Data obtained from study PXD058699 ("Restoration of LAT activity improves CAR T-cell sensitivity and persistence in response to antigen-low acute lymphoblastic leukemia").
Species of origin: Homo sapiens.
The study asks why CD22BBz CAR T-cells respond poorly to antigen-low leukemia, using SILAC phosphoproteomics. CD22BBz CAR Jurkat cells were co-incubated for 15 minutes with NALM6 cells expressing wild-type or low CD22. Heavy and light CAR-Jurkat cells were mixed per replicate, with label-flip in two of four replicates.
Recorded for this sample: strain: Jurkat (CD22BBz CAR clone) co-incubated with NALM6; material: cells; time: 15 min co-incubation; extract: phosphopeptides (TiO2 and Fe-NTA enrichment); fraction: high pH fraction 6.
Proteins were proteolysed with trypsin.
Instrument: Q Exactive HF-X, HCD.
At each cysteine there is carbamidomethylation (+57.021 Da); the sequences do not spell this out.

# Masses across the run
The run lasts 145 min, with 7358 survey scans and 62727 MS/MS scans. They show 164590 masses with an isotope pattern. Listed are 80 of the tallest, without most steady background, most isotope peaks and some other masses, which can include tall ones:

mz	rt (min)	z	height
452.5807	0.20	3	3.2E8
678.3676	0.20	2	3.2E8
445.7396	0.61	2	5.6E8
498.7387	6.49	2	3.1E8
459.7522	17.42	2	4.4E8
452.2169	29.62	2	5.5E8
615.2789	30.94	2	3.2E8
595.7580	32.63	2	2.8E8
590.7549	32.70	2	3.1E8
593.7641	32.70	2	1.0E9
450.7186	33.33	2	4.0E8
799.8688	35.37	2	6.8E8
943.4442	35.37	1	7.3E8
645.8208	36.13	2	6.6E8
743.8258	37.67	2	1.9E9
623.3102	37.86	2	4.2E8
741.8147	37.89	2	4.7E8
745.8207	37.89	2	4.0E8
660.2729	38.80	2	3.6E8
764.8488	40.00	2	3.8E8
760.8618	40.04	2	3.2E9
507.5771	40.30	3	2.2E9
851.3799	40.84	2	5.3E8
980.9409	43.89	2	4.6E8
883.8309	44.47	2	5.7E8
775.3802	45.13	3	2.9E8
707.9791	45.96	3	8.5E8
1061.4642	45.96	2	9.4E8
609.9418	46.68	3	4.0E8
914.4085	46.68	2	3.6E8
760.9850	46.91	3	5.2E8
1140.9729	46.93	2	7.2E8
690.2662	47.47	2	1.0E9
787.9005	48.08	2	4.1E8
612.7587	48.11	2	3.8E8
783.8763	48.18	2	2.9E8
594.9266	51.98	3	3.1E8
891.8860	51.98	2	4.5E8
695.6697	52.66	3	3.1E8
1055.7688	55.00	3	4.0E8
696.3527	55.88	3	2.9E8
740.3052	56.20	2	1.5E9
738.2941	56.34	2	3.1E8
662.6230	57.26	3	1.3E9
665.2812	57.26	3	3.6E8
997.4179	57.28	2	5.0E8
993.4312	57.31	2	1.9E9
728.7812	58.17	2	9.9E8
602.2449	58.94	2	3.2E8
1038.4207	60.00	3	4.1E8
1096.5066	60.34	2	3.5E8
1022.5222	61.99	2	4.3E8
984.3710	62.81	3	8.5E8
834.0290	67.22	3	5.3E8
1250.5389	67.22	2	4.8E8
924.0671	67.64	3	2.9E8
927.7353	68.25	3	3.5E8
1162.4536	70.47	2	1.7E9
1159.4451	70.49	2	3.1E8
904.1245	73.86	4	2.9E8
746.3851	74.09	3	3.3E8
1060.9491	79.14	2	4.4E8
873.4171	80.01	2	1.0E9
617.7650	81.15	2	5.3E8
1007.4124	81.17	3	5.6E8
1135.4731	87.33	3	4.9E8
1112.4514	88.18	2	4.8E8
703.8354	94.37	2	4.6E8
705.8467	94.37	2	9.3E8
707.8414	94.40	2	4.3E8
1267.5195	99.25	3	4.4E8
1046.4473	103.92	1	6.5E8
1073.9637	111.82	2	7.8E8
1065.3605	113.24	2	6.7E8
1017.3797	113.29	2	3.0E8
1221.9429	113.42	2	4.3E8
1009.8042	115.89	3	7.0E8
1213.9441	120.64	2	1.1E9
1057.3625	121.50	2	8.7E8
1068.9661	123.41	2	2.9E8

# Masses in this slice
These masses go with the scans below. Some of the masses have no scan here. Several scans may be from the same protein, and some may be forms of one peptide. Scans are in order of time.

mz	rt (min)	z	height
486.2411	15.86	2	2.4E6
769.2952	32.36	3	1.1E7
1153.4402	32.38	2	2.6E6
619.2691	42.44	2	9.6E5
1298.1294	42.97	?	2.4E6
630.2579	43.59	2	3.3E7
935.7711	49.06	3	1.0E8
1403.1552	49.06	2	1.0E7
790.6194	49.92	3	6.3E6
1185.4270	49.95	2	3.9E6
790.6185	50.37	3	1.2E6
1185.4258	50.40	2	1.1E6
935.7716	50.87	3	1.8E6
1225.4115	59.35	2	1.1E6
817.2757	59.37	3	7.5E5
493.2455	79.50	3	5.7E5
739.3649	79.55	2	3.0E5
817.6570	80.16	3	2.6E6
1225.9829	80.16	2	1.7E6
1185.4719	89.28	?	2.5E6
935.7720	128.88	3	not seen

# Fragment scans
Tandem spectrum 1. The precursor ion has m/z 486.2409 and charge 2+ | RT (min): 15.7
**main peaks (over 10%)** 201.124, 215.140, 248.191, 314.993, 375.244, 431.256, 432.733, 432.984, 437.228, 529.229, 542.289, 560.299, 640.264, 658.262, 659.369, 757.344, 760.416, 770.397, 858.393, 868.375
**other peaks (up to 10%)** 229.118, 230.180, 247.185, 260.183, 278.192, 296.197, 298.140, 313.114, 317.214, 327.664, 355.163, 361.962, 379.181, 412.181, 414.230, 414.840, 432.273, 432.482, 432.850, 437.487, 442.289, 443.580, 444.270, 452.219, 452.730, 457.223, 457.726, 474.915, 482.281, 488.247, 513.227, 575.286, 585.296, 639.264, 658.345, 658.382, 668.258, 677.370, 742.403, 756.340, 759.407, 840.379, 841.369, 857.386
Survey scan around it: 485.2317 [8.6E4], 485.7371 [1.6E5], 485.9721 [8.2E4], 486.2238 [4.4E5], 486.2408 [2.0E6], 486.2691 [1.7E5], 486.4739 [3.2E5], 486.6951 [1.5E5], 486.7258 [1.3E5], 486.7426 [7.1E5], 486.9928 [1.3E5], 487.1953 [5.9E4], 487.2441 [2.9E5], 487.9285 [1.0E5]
Peak annotations: int(TV) 201.124, b2 215.140, int(VE) 229.118, y2-H2O 230.180, y2 248.191, b3-H2O 296.197, y3-H3PO4 317.214, y4-H3PO4 431.256, y4 529.229, y5-H3PO4 560.299, y5-H2O 640.264, y6-H3PO4 659.369, y6 757.344, y7-H3PO4 760.416, y7-H2O 840.379, y7-NH3 841.369, y7 858.393
ID: LTVENS[Phospho]PK[Label:2H(4)]
Confidence: very high, 99%
Also possible: none close
From: Density-regulated protein (DENR, O43583)

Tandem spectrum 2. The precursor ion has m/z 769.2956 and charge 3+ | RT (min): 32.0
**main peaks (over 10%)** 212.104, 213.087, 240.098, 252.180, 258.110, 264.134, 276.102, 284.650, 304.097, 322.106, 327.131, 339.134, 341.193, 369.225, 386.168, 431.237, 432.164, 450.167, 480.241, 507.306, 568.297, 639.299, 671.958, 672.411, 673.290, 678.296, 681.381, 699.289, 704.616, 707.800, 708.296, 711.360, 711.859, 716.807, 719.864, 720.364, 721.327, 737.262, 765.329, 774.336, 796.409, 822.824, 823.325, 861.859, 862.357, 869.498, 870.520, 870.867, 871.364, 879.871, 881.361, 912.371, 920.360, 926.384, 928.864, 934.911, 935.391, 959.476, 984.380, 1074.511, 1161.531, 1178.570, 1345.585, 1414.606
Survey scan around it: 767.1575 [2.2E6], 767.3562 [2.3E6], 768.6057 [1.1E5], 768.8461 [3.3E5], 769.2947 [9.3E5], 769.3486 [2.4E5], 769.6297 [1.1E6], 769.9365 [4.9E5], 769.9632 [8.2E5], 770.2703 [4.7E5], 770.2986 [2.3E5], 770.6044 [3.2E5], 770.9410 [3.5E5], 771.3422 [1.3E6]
Peak annotations: b3-CH4SO 258.110, y5^2+ 284.650, b3-H2O 304.097, b3 322.106, int(PDN) 327.131, y6^2+ 341.193, b4-CH4SO 386.168, y4 431.237, b4 450.167, y8^2+ 480.241, y5 568.297, y12-H3PO4^2+ 673.290, y6 681.381, y13-H3PO4^2+ 716.807, y7 796.409, y14^2+ 822.824, y14^2+ iso1 823.325, y16-H3PO4^2+ 879.871, y16-NH3^2+ 920.360, y16^2+ 928.864, y8 959.476, y17-NH3^2+ 984.380, y9 1074.511, y10 1161.531, y12-H3PO4 1345.585
ID: SSM[Oxidation]QPDNSS[Phospho]DSDYDLHGAQR
Confidence: high, 85%
Also possible: SSM[Oxidation]QPDNSSDS[Phospho]DYDLHGAQR (very low, 5%); SSM[Oxidation]QPDNS[Phospho]SDSDYDLHGAQR (very low, 5%)
From: T-cell surface glycoprotein CD5 (CD5, P06127)

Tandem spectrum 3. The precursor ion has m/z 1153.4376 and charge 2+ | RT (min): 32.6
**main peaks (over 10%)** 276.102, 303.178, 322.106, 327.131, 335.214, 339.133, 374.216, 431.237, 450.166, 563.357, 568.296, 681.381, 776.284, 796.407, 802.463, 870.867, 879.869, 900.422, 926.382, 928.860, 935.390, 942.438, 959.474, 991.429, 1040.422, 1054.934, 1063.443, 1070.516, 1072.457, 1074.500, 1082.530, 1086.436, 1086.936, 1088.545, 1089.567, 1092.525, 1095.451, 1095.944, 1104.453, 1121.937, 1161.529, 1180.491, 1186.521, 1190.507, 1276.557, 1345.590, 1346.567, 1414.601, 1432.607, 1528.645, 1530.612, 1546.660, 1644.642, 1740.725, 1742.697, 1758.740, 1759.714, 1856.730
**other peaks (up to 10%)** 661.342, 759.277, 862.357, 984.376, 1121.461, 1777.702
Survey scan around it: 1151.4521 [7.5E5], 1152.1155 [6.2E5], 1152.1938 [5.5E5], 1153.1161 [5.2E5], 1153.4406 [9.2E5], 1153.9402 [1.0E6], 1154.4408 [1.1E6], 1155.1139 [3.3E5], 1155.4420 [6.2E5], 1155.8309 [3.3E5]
Same neutral mass as scan 2, in a different charge state. Recurring here: scan 2's y4, y5, y6, y7, y8, y9, y10 and y16^2+.
Peak annotations: int(M[Oxidation]Q) 276.102, y2 303.178, b3 322.106, int(PDN) 327.131, y3 374.216, y4 431.237, b4 450.166, y5 568.296, y6 681.381, b7 776.284, y7 796.407, y16-H3PO4^2+ 879.869, y16^2+ 928.860, y8-NH3 942.438, y8 959.474, y17-NH3^2+ 984.376, y9 1074.500, prec-H3PO4^2+ 1104.453, y10 1161.529, y11 1276.557, y12-H3PO4 1345.590, y13-H3PO4 1432.607, y14-H3PO4 1546.660, y14 1644.642, y16-H3PO4 1758.740
ID: SSM[Oxidation]QPDNSS[Phospho]DSDYDLHGAQR
Confidence: high, 90%
Also possible: SSM[Oxidation]QPDNS[Phospho]SDSDYDLHGAQR (very low, 5%)
From: T-cell surface glycoprotein CD5 (CD5, P06127)

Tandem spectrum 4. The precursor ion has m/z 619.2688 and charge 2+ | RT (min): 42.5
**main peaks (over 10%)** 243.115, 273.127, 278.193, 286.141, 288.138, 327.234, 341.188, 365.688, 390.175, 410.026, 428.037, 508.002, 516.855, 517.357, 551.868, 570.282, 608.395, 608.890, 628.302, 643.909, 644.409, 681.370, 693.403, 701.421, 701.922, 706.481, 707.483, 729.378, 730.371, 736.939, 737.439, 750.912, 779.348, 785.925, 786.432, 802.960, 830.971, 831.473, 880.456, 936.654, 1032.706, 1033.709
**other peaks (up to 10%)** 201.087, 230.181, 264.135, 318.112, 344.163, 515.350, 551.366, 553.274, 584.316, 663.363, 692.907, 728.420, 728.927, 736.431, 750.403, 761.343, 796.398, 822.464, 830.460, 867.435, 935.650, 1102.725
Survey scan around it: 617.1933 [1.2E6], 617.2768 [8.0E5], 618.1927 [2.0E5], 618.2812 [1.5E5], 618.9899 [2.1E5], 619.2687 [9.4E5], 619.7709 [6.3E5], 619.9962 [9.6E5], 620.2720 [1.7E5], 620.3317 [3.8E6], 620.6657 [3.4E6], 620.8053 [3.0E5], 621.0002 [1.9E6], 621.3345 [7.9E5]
Peak annotations: b2 273.127, y6-H3PO4^2+ 341.188, b3 344.163, y6^2+ 390.175, prec-H3PO4^2+ 570.282, y5-H3PO4 584.316, y6-H3PO4 681.370, y6-H2O 761.343, y6 779.348, y7-H3PO4 796.398, y8-H3PO4 867.435
ID: [Acetyl]-MVADPPRDS[Phospho]K
Confidence: high, 90%
Also possible: none close
From: Neutral amino acid transporter B(0) (SLC1A5, Q15758)

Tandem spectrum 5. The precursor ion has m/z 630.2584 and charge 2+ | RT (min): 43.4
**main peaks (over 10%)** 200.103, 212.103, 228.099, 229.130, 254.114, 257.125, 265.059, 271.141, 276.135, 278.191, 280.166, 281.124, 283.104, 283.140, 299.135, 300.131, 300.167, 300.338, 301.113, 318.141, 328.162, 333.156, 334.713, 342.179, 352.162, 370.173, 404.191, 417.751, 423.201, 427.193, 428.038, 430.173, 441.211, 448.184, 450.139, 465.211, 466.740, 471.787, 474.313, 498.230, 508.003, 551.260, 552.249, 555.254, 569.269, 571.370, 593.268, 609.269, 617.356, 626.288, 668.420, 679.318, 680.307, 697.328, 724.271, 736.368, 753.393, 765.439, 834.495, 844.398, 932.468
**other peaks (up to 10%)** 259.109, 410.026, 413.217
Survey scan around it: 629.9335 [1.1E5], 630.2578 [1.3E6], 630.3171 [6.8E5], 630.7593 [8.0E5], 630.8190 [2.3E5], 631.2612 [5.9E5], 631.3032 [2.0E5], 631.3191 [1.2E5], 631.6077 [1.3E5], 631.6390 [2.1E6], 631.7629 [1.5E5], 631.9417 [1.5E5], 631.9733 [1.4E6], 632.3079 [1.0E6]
Peak annotations: b3-H3PO4 212.103, int(AQG) 257.125, int(AAQ) 271.141, int(GAF) 276.135, b4-H3PO4 299.135, y3-H2O 300.131, y3-NH3 301.113, y3 318.141, int(AAQG) 328.162, int(FQG) 333.156, b5-H3PO4 370.173, int(QGAF) 404.191, b6-H3PO4 441.211, y4-NH3 448.184, b5-H2O 450.139, y4 465.211, b7-H3PO4 569.269, y6 593.268, b8-H3PO4 626.288, b9-H3PO4 697.328, b8 724.271, b10-H3PO4 844.398
ID: AAS[Phospho]SAAQGAFQGN
Confidence: moderate, 75%
Also possible: AASS[Phospho]AAQGAFQGN (very low, 20%)
From: Secretory carrier-associated membrane protein 2 (SCAMP2, O15127)

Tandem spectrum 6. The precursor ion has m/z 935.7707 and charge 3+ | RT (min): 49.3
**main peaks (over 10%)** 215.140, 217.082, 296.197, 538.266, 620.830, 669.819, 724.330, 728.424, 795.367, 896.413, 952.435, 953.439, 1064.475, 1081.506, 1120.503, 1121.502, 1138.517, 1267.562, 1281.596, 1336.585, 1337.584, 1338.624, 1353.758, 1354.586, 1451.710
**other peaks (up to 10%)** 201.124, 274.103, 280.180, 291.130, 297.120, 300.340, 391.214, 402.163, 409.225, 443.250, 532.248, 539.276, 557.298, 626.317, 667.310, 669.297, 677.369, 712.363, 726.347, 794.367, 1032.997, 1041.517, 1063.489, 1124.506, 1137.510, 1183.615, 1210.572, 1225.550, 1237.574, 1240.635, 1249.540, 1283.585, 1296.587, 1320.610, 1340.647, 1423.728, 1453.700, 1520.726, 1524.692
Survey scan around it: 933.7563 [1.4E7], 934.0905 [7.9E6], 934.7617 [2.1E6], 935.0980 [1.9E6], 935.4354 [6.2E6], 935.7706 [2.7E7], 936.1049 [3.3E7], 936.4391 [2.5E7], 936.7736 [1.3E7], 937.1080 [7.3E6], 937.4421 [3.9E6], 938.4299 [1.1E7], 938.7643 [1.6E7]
Peak annotations: int(TV) 201.124, b2 215.140, int(SE) 217.082, int(SEG) 274.103, y2 280.180, b3-H2O 296.197, y3-H2O 391.214, int(SEGQ) 402.163, y3 409.225, b4 443.250, y10-H2O^2+ 532.248, y4 538.266, b5-H2O 539.276, b5 557.298, b12-H3PO4^2+ 620.830, b6-H3PO4 626.317, y5 667.310, b12^2+ 669.819, b13-H3PO4^2+ 677.369, y6 724.330, y7 795.367, y8 896.413, y9 953.439, y20-NH3^2+ 1032.997, y20^2+ 1041.517, y10-H2O 1063.489, y10-NH3 1064.475, y11-H2O 1120.503, y11-NH3 1121.502, y11 1138.517, b11-H3PO4 1183.615, b10 1210.572, b12-H3PO4 1240.635, y12-H2O 1249.540, y12 1267.562, b11 1281.596, b12-H2O 1320.610, y13-H2O 1336.585, y13-H2O iso1 1337.584, b12 1338.624, y13 1354.586, b13 1451.710, b14-H2O 1520.726, y15 1524.692
ID: LTVENS[Phospho]PK[Label:2H(4)]QEAGISEGQGTAGEEEEK[Label:2H(4)]
Confidence: very high, 99%
Also possible: none close
From: Density-regulated protein (DENR, O43583)

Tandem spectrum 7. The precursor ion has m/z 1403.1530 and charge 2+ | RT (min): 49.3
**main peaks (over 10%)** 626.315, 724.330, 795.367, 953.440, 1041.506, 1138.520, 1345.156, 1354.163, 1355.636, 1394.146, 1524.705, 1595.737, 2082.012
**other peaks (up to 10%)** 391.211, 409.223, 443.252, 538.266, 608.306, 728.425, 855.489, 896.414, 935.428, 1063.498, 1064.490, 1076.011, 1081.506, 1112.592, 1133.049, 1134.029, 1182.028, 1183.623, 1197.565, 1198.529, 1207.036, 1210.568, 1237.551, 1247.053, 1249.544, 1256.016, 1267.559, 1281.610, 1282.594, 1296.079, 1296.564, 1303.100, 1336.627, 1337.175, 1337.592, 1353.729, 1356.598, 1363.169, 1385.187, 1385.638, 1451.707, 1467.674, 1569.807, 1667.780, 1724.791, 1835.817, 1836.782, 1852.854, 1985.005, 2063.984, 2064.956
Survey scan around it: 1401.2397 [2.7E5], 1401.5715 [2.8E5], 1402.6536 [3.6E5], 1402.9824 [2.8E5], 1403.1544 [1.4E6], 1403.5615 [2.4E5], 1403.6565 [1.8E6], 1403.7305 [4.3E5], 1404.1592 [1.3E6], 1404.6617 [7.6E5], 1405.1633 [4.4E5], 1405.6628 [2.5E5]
Same neutral mass as scan 6, in a different charge state and at about the same time. Recurring here: that scan's y4, y6, y7, y8, y9, y11, y12 and y15.
Peak annotations: y3-H2O 391.211, y3 409.223, b4 443.252, y4 538.266, b6-H3PO4 626.315, y6 724.330, y7 795.367, b8-H3PO4 855.489, y8 896.414, y9-H2O 935.428, y9 953.440, b9-NH3 1064.490, y21-H3PO4^2+ 1076.011, b10-H3PO4 1112.592, y22-H3PO4^2+ 1133.049, y11 1138.520, y22^2+ 1182.028, b11-H3PO4 1183.623, y23-H3PO4^2+ 1197.565, b10 1210.568, y23-H2O^2+ 1237.551, y12-H2O 1249.544, y12 1267.559, b11 1281.610, y24^2+ 1296.079, y25-H2O^2+ 1337.592, b13-H3PO4 1353.729, prec-H3PO4^2+ 1354.163, prec-H2O^2+ 1394.146, b13 1451.707, y14 1467.674, y15 1524.705, b15-H3PO4 1569.807, y16 1595.737, b15 1667.780, b16 1724.791, b17-NH3 1835.817, b17 1852.854, b20-H2O 2063.984, b20-NH3 2064.956, y20 2082.012
ID: LTVENS[Phospho]PK[Label:2H(4)]QEAGISEGQGTAGEEEEK[Label:2H(4)]
Confidence: very high, 99%
Also possible: none close
From: Density-regulated protein (DENR, O43583)

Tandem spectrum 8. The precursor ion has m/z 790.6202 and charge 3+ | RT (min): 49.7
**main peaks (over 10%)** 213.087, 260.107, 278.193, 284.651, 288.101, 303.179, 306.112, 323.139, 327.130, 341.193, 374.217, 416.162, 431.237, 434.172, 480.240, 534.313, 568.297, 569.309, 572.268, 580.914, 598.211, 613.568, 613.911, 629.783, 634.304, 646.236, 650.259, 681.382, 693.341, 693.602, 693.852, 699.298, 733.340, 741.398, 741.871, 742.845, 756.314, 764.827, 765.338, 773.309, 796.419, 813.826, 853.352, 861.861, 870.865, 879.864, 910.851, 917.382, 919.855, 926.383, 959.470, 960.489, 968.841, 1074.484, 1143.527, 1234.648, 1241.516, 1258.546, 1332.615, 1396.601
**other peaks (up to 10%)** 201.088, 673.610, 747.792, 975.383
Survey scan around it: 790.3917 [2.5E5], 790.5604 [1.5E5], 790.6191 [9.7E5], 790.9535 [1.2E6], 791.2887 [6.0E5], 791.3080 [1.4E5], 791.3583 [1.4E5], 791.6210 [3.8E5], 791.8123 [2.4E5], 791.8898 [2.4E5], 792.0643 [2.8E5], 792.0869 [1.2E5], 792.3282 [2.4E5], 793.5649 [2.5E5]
Compared with scan 2, this peptide measures about 63.97 Da heavier. Shared peaks include that scan's y4, y5, y5^2+, y6, y6^2+, y7, y8 and y8^2+.
Peak annotations: int(PD) 213.087, int(MQ) 260.107, y5^2+ 284.651, b3-H2O 288.101, y2 303.179, b3 306.112, int(PDN) 327.130, y6^2+ 341.193, y3 374.217, b4-H2O 416.162, y4 431.237, b4 434.172, y8^2+ 480.240, y5 568.297, y10-H3PO4^2+ 572.268, y11-H3PO4^2+ 629.783, y6 681.382, y7 796.419, y14-H3PO4^2+ 813.826, y16-H3PO4^2+ 919.855, y8 959.470, y16^2+ 968.841, y9 1074.484, y10-H3PO4 1143.527, y10 1241.516, y11-H3PO4 1258.546
ID: SSMQPDNS[Phospho]SDS[Phospho]DYDLHGAQR
Confidence: low, 55%
Also possible: SSMQPDNSS[Phospho]DS[Phospho]DYDLHGAQR (low, 45%)
From: T-cell surface glycoprotein CD5 (CD5, P06127)

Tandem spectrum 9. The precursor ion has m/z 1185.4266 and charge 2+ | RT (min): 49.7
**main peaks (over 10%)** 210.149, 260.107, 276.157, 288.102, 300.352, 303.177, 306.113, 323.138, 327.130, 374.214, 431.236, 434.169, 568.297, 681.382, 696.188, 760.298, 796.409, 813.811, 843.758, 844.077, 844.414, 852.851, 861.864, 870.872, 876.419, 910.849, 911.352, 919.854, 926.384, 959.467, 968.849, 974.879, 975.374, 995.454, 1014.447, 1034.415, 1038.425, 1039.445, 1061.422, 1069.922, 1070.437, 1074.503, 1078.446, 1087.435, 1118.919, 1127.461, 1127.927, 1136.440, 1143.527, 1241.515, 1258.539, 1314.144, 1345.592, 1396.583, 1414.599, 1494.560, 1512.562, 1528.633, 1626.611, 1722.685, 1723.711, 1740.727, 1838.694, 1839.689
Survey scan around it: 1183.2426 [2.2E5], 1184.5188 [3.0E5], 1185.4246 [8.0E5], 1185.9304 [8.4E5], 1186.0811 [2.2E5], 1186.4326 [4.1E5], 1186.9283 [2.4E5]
Relative to scan 2, this peptide measures about 63.97 Da heavier. The peaks in common include scan 2's y4, y5, y6, y7, y8 and y9.
Peak annotations: int(MQ) 260.107, b3-H2O 288.102, y2 303.177, b3 306.113, int(PDN) 327.130, y3 374.214, y4 431.236, b4 434.169, y5 568.297, y6 681.382, int(PDNS[Phospho]SD) 696.188, b7 760.298, y7 796.409, y14-H3PO4^2+ 813.811, y16-H3PO4^2+ 919.854, y8 959.467, y16^2+ 968.849, y9 1074.503, prec-H3PO4^2+ 1136.440, y10-H3PO4 1143.527, y10 1241.515, y11-H3PO4 1258.539, y12-H3PO4 1345.592, y13-H3PO4 1512.562, y14-H3PO4 1626.611, y16-H3PO4 1838.694, y16-H3PO4 iso1 1839.689
ID: SSMQPDNS[Phospho]SDS[Phospho]DYDLHGAQR
Confidence: moderate, 65%
Also possible: SSMQPDNSS[Phospho]DS[Phospho]DYDLHGAQR (very low, 35%)
From: T-cell surface glycoprotein CD5 (CD5, P06127)

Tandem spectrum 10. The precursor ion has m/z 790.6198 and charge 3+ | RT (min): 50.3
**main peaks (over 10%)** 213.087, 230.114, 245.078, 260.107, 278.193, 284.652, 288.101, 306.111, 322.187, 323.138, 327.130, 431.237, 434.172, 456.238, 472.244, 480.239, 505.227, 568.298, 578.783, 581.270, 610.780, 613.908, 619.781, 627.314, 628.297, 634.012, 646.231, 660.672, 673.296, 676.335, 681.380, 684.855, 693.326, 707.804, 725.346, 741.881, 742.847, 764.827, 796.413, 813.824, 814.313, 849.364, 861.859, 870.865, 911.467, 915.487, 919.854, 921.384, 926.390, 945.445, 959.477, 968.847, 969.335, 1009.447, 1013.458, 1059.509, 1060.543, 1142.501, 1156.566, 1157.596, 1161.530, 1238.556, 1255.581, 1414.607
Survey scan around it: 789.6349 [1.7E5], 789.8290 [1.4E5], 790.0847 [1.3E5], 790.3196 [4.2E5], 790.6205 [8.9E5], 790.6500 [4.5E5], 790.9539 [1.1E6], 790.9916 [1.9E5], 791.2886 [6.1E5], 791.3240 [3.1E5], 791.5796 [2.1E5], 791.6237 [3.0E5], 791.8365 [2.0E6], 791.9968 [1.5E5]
Against scan 2, this peptide measures about 63.97 Da heavier. Recurring here: scan 2's y4, y5, y5^2+, y6, y7, y8, y8^2+ and y10.
Peak annotations: y5^2+ 284.652, b3-H2O 288.101, b3 306.111, int(PDN) 327.130, y4 431.237, b4 434.172, y8^2+ 480.239, y5 568.298, y10^2+ 581.270, y12-H3PO4^2+ 673.296, y6 681.380, y7 796.413, y16-H3PO4^2+ 919.854, y8 959.477, y16^2+ 968.847, y10 1161.530
ID: SSMQPDNS[Phospho]S[Phospho]DSDYDLHGAQR
Confidence: very high, 99%
Also possible: none close
From: T-cell surface glycoprotein CD5 (CD5, P06127)

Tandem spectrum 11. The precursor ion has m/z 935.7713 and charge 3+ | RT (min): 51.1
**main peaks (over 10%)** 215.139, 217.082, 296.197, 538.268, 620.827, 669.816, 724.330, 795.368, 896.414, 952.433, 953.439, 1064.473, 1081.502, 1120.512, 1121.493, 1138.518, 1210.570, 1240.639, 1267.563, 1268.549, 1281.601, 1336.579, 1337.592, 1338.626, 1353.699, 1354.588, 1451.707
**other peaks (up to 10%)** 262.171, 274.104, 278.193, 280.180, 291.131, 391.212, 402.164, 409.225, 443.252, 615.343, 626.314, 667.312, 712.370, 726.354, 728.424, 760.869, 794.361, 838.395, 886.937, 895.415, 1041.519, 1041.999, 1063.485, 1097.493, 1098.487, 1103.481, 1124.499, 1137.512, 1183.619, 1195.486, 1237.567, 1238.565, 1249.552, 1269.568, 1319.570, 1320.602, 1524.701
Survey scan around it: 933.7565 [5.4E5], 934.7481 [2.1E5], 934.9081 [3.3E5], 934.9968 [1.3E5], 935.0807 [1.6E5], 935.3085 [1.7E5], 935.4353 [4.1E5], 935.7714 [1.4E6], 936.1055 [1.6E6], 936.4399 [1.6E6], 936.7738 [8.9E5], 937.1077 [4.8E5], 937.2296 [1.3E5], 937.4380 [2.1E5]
Same neutral mass as scan 7, in a different charge state, but 2 min later. The peaks in common include that scan's y4, y6, y7, y8, y9, y11, y12 and y15.
Peak annotations: b2 215.139, int(SE) 217.082, y2-H2O 262.171, int(SEG) 274.104, y2 280.180, b3-H2O 296.197, y3-H2O 391.212, int(SEGQ) 402.164, y3 409.225, b4 443.252, y4 538.268, int(PK[Label:2H(4)]QEAG) 615.343, b12-H3PO4^2+ 620.827, b6-H3PO4 626.314, y5 667.312, b12^2+ 669.816, y6 724.330, b13^2+ 726.354, b14-H2O^2+ 760.869, y7 795.368, y8 896.414, y9 953.439, y20^2+ 1041.519, y10-H2O 1063.485, y10-NH3 1064.473, y11-H2O 1120.512, y11-NH3 1121.493, y11 1138.518, b11-H3PO4 1183.619, b10 1210.570, b12-H3PO4 1240.639, y12-H2O 1249.552, y12 1267.563, b11 1281.601, b25-NH3^2+ 1319.570, b12-H2O 1320.602, y13-H2O 1336.579, y25-H2O^2+ 1337.592, b12 1338.626, y13 1354.588, b13 1451.707, y15 1524.701
ID: LTVENS[Phospho]PK[Label:2H(4)]QEAGISEGQGTAGEEEEK[Label:2H(4)]
Confidence: very high, 99%
Also possible: none close
From: Density-regulated protein (DENR, O43583)

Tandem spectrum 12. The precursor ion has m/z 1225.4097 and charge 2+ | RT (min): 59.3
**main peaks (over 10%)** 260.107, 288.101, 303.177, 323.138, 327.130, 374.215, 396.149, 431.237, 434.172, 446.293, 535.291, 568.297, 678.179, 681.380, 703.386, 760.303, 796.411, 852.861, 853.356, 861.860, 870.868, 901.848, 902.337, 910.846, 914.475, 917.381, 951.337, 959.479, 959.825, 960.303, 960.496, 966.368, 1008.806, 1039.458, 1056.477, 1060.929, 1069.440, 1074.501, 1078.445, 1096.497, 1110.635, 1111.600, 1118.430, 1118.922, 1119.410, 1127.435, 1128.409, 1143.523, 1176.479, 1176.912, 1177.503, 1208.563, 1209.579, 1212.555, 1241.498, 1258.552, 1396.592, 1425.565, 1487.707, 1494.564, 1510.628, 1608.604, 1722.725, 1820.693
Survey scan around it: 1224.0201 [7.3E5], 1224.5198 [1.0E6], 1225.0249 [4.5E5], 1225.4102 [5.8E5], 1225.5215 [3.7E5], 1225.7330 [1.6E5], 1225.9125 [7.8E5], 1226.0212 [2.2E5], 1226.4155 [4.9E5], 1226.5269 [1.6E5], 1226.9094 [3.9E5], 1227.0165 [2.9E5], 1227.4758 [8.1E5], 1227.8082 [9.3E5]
Relative to scan 10, this peptide measures about 79.97 Da heavier. Shared peaks include scan 10's b4, y4, y5, y6, y7 and y8. Shifted by that mass: scan 10's y10 to 1241.498.
Peak annotations: b3-H2O 288.101, y2 303.177, int(PDN) 327.130, y3 374.215, y4 431.237, b4 434.172, y5 568.297, y6 681.380, b7 760.303, y7 796.411, y8 959.479, y16-H3PO4^2+ 959.825, y15^2+ 960.303, y9-H2O 1056.477, y9 1074.501, y10-H3PO4 1143.523, y10 1241.498, y11-H3PO4 1258.552, y12-H3PO4 1425.565
ID: SSMQPDNS[Phospho]S[Phospho]DS[Phospho]DYDLHGAQR
Confidence: high, 95%
Also possible: none close
From: T-cell surface glycoprotein CD5 (CD5, P06127)

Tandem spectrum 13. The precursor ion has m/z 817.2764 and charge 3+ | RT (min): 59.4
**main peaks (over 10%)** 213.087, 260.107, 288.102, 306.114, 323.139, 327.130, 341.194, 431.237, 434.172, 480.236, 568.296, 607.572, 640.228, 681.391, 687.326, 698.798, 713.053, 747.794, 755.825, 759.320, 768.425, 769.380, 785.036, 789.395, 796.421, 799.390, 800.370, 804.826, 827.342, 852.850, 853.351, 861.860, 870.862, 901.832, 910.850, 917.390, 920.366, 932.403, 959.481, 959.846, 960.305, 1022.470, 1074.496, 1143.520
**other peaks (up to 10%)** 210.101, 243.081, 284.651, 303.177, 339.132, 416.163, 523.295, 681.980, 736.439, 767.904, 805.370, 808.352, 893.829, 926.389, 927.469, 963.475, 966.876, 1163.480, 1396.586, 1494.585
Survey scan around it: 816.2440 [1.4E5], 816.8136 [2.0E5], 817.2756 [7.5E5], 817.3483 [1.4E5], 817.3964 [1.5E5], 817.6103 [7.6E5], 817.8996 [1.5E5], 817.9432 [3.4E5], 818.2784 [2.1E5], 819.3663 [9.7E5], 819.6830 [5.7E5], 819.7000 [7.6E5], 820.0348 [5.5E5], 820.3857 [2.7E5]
The same neutral mass as scan 12, in a different charge state and at about the same time. Recurring here: that scan's y2, y4, y5, y6, y7, y8, y9 and y15^2+.
Peak annotations: y5^2+ 284.651, b3-H2O 288.102, y2 303.177, b3 306.114, int(PDN) 327.130, y6^2+ 341.194, b4-H2O 416.163, y4 431.237, b4 434.172, y8^2+ 480.236, y5 568.296, y6 681.391, y7 796.421, y8 959.481, y16-H3PO4^2+ 959.846, y15^2+ 960.305, y9 1074.496, y10-H3PO4 1143.520
ID: SSMQPDNS[Phospho]S[Phospho]DS[Phospho]DYDLHGAQR
Confidence: high, 95%
Also possible: none close
From: T-cell surface glycoprotein CD5 (CD5, P06127)

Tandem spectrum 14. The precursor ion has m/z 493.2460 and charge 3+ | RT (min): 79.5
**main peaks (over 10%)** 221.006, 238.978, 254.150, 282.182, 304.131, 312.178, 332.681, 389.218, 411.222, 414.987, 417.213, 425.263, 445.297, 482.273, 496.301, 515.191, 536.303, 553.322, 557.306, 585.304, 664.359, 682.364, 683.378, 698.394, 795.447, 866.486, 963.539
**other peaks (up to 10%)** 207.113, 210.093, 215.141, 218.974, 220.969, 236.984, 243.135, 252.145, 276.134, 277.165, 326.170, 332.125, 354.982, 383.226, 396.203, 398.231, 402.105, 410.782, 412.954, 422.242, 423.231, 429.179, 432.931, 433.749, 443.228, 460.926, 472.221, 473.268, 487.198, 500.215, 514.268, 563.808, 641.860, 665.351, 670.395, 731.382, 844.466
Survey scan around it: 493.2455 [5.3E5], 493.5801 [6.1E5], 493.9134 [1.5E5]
Peak annotations: int(LE-CO) 215.141, int(LE) 243.135, b3-H3PO4 254.150, y5^2+ 277.165, int(PAL) 282.182, y2 312.178, y6-H2O^2+ 332.681, y7^2+ 398.231, int(S[Phospho]AY) 402.105, int(PALE) 411.222, b4-H3PO4 417.213, y3 425.263, y8^2+ 433.749, y9-H2O^2+ 473.268, y9^2+ 482.273, a4 487.198, y4 496.301, b5-H3PO4 514.268, b4 515.191, y5 553.322, y10^2+ 563.808, b6-H3PO4 585.304, y6-H2O 664.359, y6 682.364, b7-H3PO4 698.394, y7 795.447, y8 866.486, y9 963.539
ID: LS[Phospho]AYPALEGALHR
Confidence: very high, 99%
Also possible: none close
From: T-cell surface glycoprotein CD5 (CD5, P06127)

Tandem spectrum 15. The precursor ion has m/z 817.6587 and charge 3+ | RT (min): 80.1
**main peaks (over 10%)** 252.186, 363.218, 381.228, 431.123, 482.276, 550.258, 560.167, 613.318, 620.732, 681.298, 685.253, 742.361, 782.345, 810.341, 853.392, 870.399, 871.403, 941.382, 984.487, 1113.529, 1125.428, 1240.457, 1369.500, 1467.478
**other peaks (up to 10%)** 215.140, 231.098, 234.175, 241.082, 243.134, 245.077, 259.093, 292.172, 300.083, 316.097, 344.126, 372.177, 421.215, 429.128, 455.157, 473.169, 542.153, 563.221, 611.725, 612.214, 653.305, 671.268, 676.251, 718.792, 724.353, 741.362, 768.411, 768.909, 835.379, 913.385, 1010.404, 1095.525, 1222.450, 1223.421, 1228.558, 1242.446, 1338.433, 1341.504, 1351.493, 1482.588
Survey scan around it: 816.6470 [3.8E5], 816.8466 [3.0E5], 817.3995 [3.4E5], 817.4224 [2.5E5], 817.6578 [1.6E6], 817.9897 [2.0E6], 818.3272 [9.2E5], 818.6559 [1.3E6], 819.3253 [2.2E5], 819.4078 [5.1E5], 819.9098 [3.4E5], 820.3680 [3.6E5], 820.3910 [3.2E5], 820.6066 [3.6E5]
Peak annotations: int(EI-CO) 215.140, int(TE) 231.098, y2-H2O 234.175, int(EE-H2O) 241.082, int(EI) 243.134, int(DE) 245.077, y2 252.186, int(EE) 259.093, b2 292.172, y3-H2O 363.218, int(EIE) 372.177, y3 381.228, b3 421.215, y4 482.276, b4 550.258, b9-H3PO4^2+ 563.221, y5 613.318, b10-H3PO4^2+ 620.732, a5 653.305, b5 681.298, b11-H3PO4^2+ 685.253, y6-H2O 724.353, y6 742.361, a6 782.345, b6 810.341, y7-H2O 853.392, y7 871.403, a7 913.385, b7 941.382, y8 984.487, b8-H3PO4 1010.404, y9-H2O 1095.525, y9 1113.529, b9-H3PO4 1125.428, y10 1228.558, b10-H3PO4 1240.457, b10 1338.433, b11-H3PO4 1369.500, b11 1467.478, b12-H3PO4 1482.588
ID: R[Label:13C(6)]EEEMEMS[Phospho]DDEIEEMTETK[Label:2H(4)]
Confidence: very high, 99%
Also possible: none close
From: Ecto-NOX disulfide-thiol exchanger 2 (ENOX2, Q16206)

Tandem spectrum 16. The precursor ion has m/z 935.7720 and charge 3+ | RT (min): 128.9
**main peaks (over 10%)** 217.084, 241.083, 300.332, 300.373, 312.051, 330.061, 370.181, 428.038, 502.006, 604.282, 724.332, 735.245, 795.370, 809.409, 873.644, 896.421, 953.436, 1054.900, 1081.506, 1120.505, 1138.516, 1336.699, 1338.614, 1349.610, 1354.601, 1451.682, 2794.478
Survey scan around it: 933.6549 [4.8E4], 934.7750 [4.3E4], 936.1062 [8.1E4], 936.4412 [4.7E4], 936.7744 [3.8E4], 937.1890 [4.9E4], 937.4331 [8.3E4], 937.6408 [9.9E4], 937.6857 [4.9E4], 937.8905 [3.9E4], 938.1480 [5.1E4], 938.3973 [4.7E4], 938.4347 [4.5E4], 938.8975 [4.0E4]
The same precursor as scan 11, but 78 min later. The peaks in common include that scan's b12, b13, y6, y7, y8, y9, y11 and y13.
Peak annotations: int(SE) 217.084, y6 724.332, y7 795.370, y8 896.421, y9 953.436, b9 1081.506, y11-H2O 1120.505, y11 1138.516, b12 1338.614, y13 1354.601, b13 1451.682
ID: LTVENS[Phospho]PK[Label:2H(4)]QEAGISEGQGTAGEEEEK[Label:2H(4)]
Confidence: moderate, 75%
Also possible: LT[Phospho]VENSPK[Label:2H(4)]QEAGISEGQGTAGEEEEK[Label:2H(4)] (very low, 10%)
From: Density-regulated protein (DENR, O43583)

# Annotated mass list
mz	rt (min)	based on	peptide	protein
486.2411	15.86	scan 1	LTVENS[Phospho]PK[Label:2H(4)]	DENR
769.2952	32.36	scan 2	SSM[Oxidation]QPDNSS[Phospho]DSDYDLHGAQR (site uncertain)	CD5
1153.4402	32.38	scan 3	SSM[Oxidation]QPDNSS[Phospho]DSDYDLHGAQR (site uncertain)	CD5
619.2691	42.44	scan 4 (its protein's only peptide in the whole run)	[Acetyl]-MVADPPRDS[Phospho]K	SLC1A5 (rests on one peptide)
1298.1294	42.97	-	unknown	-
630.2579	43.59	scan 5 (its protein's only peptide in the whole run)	AAS[Phospho]SAAQGAFQGN (site uncertain)	SCAMP2 (rests on one peptide)
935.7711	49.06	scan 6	LTVENS[Phospho]PK[Label:2H(4)]QEAGISEGQGTAGEEEEK[Label:2H(4)]	DENR
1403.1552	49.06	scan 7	LTVENS[Phospho]PK[Label:2H(4)]QEAGISEGQGTAGEEEEK[Label:2H(4)]	DENR
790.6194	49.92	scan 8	SSMQPDNS[Phospho]SDS[Phospho]DYDLHGAQR (site uncertain)	CD5
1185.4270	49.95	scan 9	SSMQPDNS[Phospho]SDS[Phospho]DYDLHGAQR (site uncertain)	CD5
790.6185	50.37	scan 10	SSMQPDNS[Phospho]S[Phospho]DSDYDLHGAQR	CD5
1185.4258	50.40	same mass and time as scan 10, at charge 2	SSMQPDNS[Phospho]S[Phospho]DSDYDLHGAQR	CD5
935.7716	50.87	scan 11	LTVENS[Phospho]PK[Label:2H(4)]QEAGISEGQGTAGEEEEK[Label:2H(4)]	DENR
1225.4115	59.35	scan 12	SSMQPDNS[Phospho]S[Phospho]DS[Phospho]DYDLHGAQR	CD5
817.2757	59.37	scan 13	SSMQPDNS[Phospho]S[Phospho]DS[Phospho]DYDLHGAQR	CD5
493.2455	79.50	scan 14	LS[Phospho]AYPALEGALHR	CD5
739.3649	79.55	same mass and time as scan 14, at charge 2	LS[Phospho]AYPALEGALHR	CD5
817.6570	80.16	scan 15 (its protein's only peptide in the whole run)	R[Label:13C(6)]EEEMEMS[Phospho]DDEIEEMTETK[Label:2H(4)]	ENOX2 (rests on one peptide)
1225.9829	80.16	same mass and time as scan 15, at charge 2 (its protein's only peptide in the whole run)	R[Label:13C(6)]EEEMEMS[Phospho]DDEIEEMTETK[Label:2H(4)]	ENOX2 (rests on one peptide)
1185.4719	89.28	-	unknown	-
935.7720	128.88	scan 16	LTVENS[Phospho]PK[Label:2H(4)]QEAGISEGQGTAGEEEEK[Label:2H(4)] (site uncertain)	DENR

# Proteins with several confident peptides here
- Scans 1, 6, 7, 11 and 16: 2 peptides of Density-regulated protein (DENR, O43583). These scans cover residues 68-93 of its 198 residues.
- Scans 2, 3, 8, 9, 10, 12, 13 and 14: 2 peptides of T-cell surface glycoprotein CD5 (CD5, P06127). These scans cover residues 462-494 of its 495 residues.